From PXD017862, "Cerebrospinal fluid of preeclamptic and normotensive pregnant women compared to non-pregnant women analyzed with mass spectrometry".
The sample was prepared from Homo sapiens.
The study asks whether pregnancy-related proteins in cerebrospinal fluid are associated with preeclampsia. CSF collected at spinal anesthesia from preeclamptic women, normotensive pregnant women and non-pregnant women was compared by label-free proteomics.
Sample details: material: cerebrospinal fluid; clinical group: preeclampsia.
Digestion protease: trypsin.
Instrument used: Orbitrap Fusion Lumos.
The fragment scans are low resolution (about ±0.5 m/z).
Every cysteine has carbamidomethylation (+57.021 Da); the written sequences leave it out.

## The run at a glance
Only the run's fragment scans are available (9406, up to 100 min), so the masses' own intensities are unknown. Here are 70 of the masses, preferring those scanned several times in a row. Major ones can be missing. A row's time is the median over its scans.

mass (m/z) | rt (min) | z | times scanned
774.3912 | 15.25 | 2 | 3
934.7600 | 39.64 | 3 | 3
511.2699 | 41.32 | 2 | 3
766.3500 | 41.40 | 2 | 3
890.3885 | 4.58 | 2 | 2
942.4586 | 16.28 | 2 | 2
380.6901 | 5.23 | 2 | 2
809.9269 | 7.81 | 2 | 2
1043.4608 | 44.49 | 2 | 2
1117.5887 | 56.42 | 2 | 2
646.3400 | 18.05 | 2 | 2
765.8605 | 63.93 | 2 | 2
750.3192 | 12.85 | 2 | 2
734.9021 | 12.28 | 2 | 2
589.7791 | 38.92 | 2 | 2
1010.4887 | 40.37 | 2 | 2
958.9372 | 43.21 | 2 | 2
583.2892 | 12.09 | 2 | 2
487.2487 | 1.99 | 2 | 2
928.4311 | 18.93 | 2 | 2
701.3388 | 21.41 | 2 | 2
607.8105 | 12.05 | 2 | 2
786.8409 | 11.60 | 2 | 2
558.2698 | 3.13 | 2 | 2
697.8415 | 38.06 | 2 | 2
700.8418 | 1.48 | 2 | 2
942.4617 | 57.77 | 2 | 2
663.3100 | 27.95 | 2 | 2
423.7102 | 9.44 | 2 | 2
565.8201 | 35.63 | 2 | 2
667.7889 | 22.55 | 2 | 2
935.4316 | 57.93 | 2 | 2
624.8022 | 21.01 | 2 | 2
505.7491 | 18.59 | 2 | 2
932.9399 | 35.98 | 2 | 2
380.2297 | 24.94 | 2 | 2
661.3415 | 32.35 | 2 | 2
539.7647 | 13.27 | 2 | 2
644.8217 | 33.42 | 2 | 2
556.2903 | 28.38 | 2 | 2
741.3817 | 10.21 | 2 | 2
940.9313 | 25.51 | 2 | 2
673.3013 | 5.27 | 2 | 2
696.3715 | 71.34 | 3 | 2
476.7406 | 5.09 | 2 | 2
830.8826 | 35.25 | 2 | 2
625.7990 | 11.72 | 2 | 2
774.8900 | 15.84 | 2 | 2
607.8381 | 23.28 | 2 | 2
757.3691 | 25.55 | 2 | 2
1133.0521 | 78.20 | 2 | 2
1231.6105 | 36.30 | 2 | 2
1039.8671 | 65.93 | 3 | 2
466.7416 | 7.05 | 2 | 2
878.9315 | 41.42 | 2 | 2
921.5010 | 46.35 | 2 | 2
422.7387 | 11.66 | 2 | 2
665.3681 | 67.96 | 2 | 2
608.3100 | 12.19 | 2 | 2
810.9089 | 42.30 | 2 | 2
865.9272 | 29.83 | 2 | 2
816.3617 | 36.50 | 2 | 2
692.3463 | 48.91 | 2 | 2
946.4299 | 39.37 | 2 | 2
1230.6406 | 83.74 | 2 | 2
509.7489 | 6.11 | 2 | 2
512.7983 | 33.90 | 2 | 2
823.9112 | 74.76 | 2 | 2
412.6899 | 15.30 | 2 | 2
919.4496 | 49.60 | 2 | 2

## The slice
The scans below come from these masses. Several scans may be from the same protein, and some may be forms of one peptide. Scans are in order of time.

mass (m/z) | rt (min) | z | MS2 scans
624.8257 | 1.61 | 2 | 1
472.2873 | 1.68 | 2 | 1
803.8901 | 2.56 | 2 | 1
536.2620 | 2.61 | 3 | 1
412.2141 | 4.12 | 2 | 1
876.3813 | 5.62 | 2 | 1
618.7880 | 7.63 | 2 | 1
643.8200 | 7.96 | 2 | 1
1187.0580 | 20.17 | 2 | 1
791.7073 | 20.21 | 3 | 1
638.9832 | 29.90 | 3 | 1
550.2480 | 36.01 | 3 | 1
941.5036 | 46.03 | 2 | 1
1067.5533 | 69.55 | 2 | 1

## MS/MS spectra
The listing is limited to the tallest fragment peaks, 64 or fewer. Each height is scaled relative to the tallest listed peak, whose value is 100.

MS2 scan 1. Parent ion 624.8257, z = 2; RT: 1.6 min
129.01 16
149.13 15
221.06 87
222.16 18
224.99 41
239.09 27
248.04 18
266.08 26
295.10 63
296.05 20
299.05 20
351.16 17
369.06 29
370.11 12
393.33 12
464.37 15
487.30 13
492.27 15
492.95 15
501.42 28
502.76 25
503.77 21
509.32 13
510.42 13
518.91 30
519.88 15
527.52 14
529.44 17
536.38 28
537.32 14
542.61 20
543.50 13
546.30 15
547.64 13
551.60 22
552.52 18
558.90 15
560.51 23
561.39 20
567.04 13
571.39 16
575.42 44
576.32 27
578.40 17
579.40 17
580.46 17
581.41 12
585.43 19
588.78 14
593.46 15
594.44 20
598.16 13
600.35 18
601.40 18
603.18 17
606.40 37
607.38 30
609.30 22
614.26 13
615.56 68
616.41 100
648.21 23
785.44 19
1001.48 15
First choice: RGHPTVHSETK, 98%
Source protein: Disintegrin and metalloproteinase domain-containing protein 11 (ADAM11, O75078)
Fragment annotation:
a1 or y1-H2O: 129.01
y2: 248.04
b3: 351.16
y4: 464.37
precursor-H2O 2+: 615.56
b6: 648.21
b7: 785.44
b9: 1001.48

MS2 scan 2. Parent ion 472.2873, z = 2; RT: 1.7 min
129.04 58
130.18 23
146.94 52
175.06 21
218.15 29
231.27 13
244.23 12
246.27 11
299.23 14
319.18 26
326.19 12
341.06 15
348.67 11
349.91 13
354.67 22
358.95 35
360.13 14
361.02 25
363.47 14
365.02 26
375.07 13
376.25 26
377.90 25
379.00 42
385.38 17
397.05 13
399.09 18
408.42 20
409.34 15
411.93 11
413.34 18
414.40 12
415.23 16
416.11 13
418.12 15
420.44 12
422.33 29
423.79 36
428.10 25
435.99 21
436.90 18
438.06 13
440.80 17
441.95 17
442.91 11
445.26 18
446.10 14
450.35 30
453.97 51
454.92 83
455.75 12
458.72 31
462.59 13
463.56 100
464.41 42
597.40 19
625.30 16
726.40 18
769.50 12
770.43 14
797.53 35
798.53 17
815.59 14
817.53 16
First choice: KRGPSVTAK, 95%
Source protein: Peptidyl-prolyl cis-trans isomerase C (PPIC, P45877)
Fragment annotation:
y1-H2O: 129.04
y1: 146.94
y2: 218.15
y3: 319.18
y8 2+: 408.42
y4: 418.12
b4-NH3: 422.33
precursor-H2O 2+: 463.56
b6: 625.30
b7: 726.40
b8: 797.53
b8 13C: 798.53
y8: 815.59

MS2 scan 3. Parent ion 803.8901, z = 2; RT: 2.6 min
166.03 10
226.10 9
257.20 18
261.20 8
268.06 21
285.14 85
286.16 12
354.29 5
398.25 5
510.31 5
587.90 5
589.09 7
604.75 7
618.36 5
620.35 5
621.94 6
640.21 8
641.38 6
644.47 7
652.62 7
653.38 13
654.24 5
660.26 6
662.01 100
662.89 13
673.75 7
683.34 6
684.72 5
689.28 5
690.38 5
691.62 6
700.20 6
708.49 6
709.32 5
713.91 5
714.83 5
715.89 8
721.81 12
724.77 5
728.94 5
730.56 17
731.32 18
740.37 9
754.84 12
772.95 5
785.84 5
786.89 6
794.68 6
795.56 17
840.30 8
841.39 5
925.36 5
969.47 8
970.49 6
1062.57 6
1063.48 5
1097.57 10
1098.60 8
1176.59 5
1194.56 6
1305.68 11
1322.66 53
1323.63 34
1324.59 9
First choice: FHPQKEAENQHNK, 99%
Source protein: Beta-1,4-glucuronyltransferase 1 (B4GAT1, O43505)
Fragment annotation:
a2: 257.20
y2: 261.20
b2: 285.14
a3: 354.29
y3: 398.25
b4: 510.31
b5-H2O: 620.35
y5: 640.21
y11 2+: 662.01
y12 2+: 730.56
b12 2+: 731.32
y8: 969.47
y8 13C: 970.49
y9: 1097.57
y9 13C: 1098.60
y11-NH3: 1305.68
y11: 1322.66
y11 13C: 1323.63

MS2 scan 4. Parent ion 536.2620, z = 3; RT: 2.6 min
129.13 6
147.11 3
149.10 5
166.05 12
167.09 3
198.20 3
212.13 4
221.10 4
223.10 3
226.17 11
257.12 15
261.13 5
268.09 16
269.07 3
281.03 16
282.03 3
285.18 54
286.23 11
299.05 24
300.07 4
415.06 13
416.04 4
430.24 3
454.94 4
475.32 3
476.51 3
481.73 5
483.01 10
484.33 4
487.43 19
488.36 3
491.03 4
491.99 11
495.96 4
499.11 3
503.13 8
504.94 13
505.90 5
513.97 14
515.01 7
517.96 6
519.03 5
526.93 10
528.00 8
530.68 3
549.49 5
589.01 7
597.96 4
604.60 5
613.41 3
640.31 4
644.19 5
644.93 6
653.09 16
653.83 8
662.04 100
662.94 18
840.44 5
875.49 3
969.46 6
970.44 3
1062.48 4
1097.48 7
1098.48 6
The same neutral mass as scan 3, in a different charge state and at about the same time. Recurring here: scan 3's b2, y2, y5, y8, y9 and y11 2+.
First choice: FHPQKEAENQHNK, 99%
Source protein: Beta-1,4-glucuronyltransferase 1 (B4GAT1, O43505)
Fragment annotation:
y1-H2O: 129.13
y1: 147.11
a2: 257.12
y2: 261.13
y7 3+: 281.03
b2: 285.18
b8 2+: 484.33
y12 3+: 487.43
y9 2+: 549.49
y10 2+: 613.41
y5: 640.31
y11-H2O 2+: 653.09
y11 2+: 662.04
y7: 840.44
y8: 969.46
y8 13C: 970.44
y9: 1097.48
y9 13C: 1098.48

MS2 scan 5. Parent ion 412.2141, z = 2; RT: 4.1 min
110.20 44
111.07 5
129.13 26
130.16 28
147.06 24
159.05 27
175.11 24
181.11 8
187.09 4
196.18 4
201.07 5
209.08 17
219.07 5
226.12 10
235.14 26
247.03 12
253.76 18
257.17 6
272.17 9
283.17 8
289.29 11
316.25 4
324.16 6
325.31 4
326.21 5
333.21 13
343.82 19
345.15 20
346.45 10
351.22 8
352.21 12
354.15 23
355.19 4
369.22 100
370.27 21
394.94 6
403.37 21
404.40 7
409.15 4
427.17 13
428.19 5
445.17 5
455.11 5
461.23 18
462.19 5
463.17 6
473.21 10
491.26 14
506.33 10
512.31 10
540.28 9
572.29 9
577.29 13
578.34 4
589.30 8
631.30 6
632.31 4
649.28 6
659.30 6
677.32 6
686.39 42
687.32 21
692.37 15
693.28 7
First choice: HPQGAWK, 99%
Source protein: Secretogranin-1 (CHGB, P05060)
Fragment annotation:
y1-H2O: 129.13
y1: 147.06
Imm-W: 159.05
b2: 235.14
y2-NH3: 316.25
y2: 333.21
y6 2+: 343.82
b3-H2O: 345.15
precursor-H2O 2+: 403.37
y4: 461.23
y4 13C: 462.19
b5-H2O: 473.21
b5: 491.26
y5-NH3: 572.29
y5: 589.30
b6-H2O: 659.30
b6: 677.32
y6: 686.39
y6 13C: 687.32

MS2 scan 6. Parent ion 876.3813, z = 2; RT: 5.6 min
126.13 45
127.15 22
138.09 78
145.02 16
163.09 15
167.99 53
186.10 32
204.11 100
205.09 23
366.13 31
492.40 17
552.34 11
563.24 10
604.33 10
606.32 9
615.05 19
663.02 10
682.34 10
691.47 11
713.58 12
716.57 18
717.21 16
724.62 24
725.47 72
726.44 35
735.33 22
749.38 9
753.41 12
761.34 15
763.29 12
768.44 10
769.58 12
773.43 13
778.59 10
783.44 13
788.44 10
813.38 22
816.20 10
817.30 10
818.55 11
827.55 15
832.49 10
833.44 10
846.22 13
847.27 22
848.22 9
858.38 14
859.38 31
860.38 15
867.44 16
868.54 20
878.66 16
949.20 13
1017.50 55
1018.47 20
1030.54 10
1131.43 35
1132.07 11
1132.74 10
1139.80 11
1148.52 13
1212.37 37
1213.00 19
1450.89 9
First choice: ADSSDKMPNDQASGSGGK, 90%
Source protein: Neogenin (NEO1, Q92859)
Fragment annotation:
y2-H2O: 186.10
y2: 204.11
y6: 492.40
y7: 563.24
b6: 604.33
y8: 691.47
b7-H2O: 717.21
b7: 735.33
y16 2+: 783.44
y9-H2O: 788.44
b8: 832.49
precursor-H2O 2+: 867.44
y11: 1017.50
y11 13C: 1018.47
y12: 1148.52

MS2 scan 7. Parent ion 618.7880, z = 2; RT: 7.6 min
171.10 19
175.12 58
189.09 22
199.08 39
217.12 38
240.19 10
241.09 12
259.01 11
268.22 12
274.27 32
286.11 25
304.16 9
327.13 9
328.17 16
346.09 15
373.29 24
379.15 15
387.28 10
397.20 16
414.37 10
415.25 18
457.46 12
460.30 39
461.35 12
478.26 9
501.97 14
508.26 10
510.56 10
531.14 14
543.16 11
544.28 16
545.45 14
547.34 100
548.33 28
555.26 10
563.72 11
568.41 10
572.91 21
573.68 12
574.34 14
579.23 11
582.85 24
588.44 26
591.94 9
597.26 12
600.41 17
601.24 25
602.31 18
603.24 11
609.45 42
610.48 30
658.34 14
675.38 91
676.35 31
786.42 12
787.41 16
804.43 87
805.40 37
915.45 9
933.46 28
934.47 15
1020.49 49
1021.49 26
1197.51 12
First choice: (+42.01)-SSESEKDKER, 99%
Source protein: Uncharacterized protein C12orf60 (C12orf60, Q5U649)
Fragment annotation:
y1: 175.12
a2: 189.09
b2-H2O: 199.08
b2: 217.12
y2: 304.16
b3-H2O: 328.17
b3: 346.09
y3-NH3 or b4-H2O: 415.25
b5-H2O: 544.28
y4: 547.34
y4 13C: 548.33
precursor-H2O 2+: 609.45
y5-NH3: 658.34
y5: 675.38
y5 13C: 676.35
y6-H2O: 786.42
y6-NH3 or b7-H2O: 787.41
y6: 804.43
b8-H2O: 915.45
b8: 933.46
b8 13C: 934.47
y8: 1020.49
y8 13C: 1021.49

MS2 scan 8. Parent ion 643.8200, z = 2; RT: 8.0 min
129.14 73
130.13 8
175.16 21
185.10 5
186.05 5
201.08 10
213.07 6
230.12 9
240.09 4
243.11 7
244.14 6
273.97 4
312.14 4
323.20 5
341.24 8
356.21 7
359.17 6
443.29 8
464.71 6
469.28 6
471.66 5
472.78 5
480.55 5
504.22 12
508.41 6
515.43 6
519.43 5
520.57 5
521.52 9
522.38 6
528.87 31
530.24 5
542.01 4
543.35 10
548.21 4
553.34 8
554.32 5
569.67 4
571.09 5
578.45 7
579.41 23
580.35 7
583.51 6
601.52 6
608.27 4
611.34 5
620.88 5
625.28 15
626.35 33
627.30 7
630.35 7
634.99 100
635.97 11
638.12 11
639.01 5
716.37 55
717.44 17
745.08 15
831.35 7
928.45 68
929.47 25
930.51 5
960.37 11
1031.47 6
First choice: KDDAVPQSDGVR, 99%
Source protein: PHD finger protein 11 (PHF11, Q9UIL8)
Fragment annotation:
y1: 175.16
b3-H2O: 341.24
b3: 359.17
b6-H2O: 608.27
b6: 626.35
b6 13C: 627.30
precursor-H2O 2+: 634.99
y9: 928.45
y9 13C: 929.47

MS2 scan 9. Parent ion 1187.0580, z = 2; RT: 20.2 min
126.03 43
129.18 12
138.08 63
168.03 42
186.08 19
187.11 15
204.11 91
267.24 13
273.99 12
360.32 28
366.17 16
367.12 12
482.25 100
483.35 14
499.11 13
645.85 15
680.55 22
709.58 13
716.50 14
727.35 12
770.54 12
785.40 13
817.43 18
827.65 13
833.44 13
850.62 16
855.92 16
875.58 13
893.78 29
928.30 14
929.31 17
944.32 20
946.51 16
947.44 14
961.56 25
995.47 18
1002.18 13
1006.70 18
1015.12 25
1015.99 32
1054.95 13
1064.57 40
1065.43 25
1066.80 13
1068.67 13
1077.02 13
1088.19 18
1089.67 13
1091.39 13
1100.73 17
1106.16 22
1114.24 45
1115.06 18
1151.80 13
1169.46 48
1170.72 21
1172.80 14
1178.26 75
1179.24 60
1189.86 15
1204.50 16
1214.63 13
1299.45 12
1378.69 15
First choice: KSEHPESSLSSEEETAGVENVK, 99%
Source protein: Receptor-type tyrosine-protein phosphatase N2 (PTPRN2, Q92932)
Fragment annotation:
y1-H2O: 129.18
y3: 360.32
b4: 482.25
b4 13C: 483.35
y7: 716.50
y8: 817.43
y16 2+: 833.44
y9: 946.51
b9: 995.47
y19 2+: 1015.12
b20 2+ or b10-H2O: 1064.57
b21 2+ or y21-H2O 2+: 1114.24
b11: 1169.46
precursor-H2O 2+: 1178.26
y11: 1204.50
y13: 1378.69

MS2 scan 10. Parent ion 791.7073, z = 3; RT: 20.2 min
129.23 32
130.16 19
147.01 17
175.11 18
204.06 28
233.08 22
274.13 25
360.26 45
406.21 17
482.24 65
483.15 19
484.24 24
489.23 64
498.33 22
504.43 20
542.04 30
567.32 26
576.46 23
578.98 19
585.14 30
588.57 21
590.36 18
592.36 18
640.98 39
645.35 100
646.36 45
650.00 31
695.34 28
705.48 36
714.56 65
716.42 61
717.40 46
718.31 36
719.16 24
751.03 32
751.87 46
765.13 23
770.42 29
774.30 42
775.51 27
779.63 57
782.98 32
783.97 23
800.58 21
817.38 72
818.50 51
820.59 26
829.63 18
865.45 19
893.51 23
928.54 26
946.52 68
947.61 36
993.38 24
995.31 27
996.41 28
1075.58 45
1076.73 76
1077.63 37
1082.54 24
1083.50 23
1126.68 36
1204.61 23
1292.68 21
Same neutral mass as scan 9, at another charge and at about the same time. The peaks in common include that scan's b4, y3, y7, y8, y9 and y11.
First choice: KSEHPESSLSSEEETAGVENVK, 99%
Source protein: Receptor-type tyrosine-protein phosphatase N2 (PTPRN2, Q92932)
Fragment annotation:
y1: 147.01
y3: 360.26
b4: 482.24
b4 13C: 483.15
y4: 489.23
b9 2+: 498.33
b10 2+: 542.04
b11-H2O 2+: 576.46
b11 2+: 585.14
b12-H2O 2+: 640.98
y6: 645.35
b12 2+: 650.00
b13-H2O 2+: 705.48
b13 2+: 714.56
y7: 716.42
y8: 817.38
b15-H2O 2+: 820.59
b15 2+: 829.63
b17 2+: 893.51
y9-H2O: 928.54
y9: 946.52
y9 13C: 947.61
y10: 1075.58
b10: 1082.54
y11: 1204.61

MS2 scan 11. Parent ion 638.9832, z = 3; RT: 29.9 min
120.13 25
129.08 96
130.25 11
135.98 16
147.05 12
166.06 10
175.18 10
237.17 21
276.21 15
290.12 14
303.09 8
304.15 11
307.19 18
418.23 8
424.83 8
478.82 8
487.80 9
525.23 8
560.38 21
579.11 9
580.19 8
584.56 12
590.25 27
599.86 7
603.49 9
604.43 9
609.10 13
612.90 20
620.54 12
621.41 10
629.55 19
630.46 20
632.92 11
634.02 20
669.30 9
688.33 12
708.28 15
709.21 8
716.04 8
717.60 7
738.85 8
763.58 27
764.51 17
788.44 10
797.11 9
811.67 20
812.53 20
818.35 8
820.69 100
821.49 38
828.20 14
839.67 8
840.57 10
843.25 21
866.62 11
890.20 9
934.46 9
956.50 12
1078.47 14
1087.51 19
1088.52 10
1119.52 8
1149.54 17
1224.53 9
First choice: TASKHVNKDLGNMEENK, 90%
Source protein: CD166 antigen (ALCAM, Q13740)
Fragment annotation:
y1-H2O: 129.08
y1: 147.05
b8-H2O 2+: 424.83
b14 2+: 763.58
b15 2+ or y14 2+: 828.20
b8: 866.62
y8: 934.46

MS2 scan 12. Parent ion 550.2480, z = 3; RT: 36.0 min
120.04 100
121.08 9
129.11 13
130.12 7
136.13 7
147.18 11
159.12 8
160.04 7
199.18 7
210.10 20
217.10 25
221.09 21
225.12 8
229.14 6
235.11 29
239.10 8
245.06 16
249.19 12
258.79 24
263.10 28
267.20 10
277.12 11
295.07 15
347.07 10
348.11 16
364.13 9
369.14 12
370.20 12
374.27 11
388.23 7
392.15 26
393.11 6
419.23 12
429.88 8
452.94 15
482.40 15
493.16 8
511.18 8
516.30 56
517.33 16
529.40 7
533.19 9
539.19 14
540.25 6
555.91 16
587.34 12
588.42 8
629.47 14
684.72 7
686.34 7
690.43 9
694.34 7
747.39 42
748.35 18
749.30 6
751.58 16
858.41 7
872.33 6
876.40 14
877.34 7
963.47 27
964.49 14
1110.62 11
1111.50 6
First choice: M(+15.99)GKPSAPQEAEDNMK, 90%
Source protein: LEM domain-containing protein 2 (LEMD2, Q8NC56)
Fragment annotation:
a1: 120.04
y1-H2O: 129.11
y1: 147.18
y3-H2O: 374.27
y3: 392.15
y3 13C: 393.11
b12 2+: 629.47
b13 2+: 686.34
y6-NH3: 690.43
y14 2+: 751.58

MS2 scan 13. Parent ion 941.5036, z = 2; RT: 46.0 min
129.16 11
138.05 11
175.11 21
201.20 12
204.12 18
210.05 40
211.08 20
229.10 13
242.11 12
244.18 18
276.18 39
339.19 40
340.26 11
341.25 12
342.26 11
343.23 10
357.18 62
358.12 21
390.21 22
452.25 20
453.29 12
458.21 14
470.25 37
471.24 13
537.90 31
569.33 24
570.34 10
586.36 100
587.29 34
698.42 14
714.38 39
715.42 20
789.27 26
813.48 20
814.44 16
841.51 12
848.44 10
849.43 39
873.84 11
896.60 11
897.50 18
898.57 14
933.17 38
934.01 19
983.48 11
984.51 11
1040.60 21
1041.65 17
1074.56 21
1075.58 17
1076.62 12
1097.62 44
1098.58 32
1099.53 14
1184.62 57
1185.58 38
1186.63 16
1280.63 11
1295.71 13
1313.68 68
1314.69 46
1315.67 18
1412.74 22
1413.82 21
First choice: DIKLENLMLDKDGHIK, 45%; else DLKLENLMLDKDGHIK, 45%
Source protein: RAC-beta serine/threonine-protein kinase (AKT2, P31751) (or a close relative)
Fragment annotation for the leading candidate:
y1-H2O: 129.16
a2: 201.20
b2: 229.10
y2-H2O: 242.11
b3-H2O: 339.19
b3: 357.18
b3 13C: 358.12
b4-H2O: 452.25
b4: 470.25
b4 13C: 471.24
y5: 569.33
y5 13C: 570.34
b11-H2O: 1295.71
b11: 1313.68
b11 13C: 1314.69
y12: 1412.74
y12 13C: 1413.82

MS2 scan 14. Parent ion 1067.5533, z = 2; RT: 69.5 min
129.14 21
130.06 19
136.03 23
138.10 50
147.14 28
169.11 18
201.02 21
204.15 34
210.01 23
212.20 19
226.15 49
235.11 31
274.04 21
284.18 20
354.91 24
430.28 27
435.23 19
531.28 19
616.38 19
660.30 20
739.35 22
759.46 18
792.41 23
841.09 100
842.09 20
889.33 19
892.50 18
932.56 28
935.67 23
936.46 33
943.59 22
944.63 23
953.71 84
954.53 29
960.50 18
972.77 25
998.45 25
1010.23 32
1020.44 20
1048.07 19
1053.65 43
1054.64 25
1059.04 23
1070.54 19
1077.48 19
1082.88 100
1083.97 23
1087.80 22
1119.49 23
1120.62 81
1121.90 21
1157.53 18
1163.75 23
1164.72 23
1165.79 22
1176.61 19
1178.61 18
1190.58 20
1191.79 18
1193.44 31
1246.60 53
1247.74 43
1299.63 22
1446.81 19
First choice: DIPQPHAEPWAFSLDLGLK, 99%
Source protein: Sex hormone-binding globulin (SHBG, P04278)
Fragment annotation:
y1-H2O: 129.14
y1: 147.14
a2: 201.02
y4: 430.28
a6: 660.30
b7: 759.46
y14 2+: 792.41
y15 2+: 841.09
y8: 892.50
y17 2+: 953.71
y18 2+: 1010.23
y11: 1246.60
y11 13C: 1247.74
y13: 1446.81

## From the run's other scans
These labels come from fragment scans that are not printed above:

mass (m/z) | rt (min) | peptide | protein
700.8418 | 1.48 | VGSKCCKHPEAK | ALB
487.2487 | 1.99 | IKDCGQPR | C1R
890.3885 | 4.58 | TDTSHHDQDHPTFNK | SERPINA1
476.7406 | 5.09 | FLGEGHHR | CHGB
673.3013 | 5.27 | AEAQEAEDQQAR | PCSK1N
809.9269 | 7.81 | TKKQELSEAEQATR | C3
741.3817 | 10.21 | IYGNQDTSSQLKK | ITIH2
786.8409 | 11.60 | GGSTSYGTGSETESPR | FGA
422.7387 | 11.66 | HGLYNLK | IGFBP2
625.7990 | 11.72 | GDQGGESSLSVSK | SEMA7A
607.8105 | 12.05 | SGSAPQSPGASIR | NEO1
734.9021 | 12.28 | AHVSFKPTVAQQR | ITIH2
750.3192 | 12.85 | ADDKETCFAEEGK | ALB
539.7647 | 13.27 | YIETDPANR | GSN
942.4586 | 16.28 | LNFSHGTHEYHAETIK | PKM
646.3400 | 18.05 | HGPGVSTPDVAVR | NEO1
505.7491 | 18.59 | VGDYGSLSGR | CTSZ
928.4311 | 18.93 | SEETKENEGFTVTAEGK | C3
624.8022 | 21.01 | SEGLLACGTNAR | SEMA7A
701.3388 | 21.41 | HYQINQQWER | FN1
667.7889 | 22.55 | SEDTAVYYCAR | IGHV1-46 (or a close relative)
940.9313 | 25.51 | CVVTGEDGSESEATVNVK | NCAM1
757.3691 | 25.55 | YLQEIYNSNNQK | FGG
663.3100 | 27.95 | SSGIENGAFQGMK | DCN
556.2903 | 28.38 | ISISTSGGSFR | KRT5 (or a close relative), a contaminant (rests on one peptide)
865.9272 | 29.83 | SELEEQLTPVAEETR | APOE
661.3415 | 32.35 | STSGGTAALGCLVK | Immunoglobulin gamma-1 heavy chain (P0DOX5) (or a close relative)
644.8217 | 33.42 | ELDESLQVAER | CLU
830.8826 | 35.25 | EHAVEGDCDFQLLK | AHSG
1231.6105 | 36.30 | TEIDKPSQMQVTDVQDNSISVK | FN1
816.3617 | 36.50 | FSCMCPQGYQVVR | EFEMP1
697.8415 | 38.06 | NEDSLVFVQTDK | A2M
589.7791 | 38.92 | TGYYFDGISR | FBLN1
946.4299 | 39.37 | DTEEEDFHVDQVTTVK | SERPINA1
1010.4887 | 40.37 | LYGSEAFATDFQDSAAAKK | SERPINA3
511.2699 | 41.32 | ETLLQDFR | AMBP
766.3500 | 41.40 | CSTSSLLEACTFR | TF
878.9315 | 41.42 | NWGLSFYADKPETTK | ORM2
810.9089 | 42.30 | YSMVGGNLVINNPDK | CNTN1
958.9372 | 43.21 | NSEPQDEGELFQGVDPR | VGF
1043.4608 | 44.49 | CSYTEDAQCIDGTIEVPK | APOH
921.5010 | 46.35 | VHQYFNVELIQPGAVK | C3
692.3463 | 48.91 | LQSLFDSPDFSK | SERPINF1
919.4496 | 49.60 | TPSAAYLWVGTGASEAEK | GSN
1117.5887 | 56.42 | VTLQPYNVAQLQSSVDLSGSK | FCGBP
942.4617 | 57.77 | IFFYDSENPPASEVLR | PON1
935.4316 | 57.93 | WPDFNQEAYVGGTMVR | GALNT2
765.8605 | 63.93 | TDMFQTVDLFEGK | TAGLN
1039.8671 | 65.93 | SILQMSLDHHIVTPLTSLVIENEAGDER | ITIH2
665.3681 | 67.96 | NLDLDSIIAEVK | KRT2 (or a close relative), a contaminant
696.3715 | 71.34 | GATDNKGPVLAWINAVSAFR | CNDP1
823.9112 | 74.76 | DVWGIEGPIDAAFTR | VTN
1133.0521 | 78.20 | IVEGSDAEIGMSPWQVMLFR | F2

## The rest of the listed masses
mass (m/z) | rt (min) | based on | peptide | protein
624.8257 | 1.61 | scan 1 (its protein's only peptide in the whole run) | RGHPTVHSETK | ADAM11 (rests on one peptide)
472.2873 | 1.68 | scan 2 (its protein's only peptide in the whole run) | KRGPSVTAK | PPIC (rests on one peptide)
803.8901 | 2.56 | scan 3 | FHPQKEAENQHNK | B4GAT1
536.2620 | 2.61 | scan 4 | FHPQKEAENQHNK | B4GAT1
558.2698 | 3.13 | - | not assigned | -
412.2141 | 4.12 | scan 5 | HPQGAWK | CHGB
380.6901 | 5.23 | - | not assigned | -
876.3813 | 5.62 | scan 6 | ADSSDKMPNDQASGSGGK | NEO1
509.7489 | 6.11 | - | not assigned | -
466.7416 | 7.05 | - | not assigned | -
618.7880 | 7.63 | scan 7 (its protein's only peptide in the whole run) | (+42.01)-SSESEKDKER | C12orf60 (rests on one peptide)
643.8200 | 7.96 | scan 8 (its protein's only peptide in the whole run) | KDDAVPQSDGVR | PHF11 (rests on one peptide)
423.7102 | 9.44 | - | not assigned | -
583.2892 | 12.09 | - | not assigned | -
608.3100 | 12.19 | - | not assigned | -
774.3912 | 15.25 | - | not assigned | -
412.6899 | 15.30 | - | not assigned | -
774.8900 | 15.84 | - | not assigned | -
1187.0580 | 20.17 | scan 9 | KSEHPESSLSSEEETAGVENVK | PTPRN2
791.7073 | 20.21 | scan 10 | KSEHPESSLSSEEETAGVENVK | PTPRN2
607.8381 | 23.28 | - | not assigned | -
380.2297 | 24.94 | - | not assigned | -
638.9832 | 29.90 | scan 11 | TASKHVNKDLGNMEENK | ALCAM
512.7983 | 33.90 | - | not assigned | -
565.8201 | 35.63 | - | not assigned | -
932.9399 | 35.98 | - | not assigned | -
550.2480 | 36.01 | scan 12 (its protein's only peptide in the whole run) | M(+15.99)GKPSAPQEAEDNMK | LEMD2 (rests on one peptide)
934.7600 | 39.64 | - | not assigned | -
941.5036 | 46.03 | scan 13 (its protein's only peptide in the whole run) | DIKLENLMLDKDGHIK (I or L uncertain) | AKT2 (or a close relative) (rests on one peptide)
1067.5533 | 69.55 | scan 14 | DIPQPHAEPWAFSLDLGLK | SHBG
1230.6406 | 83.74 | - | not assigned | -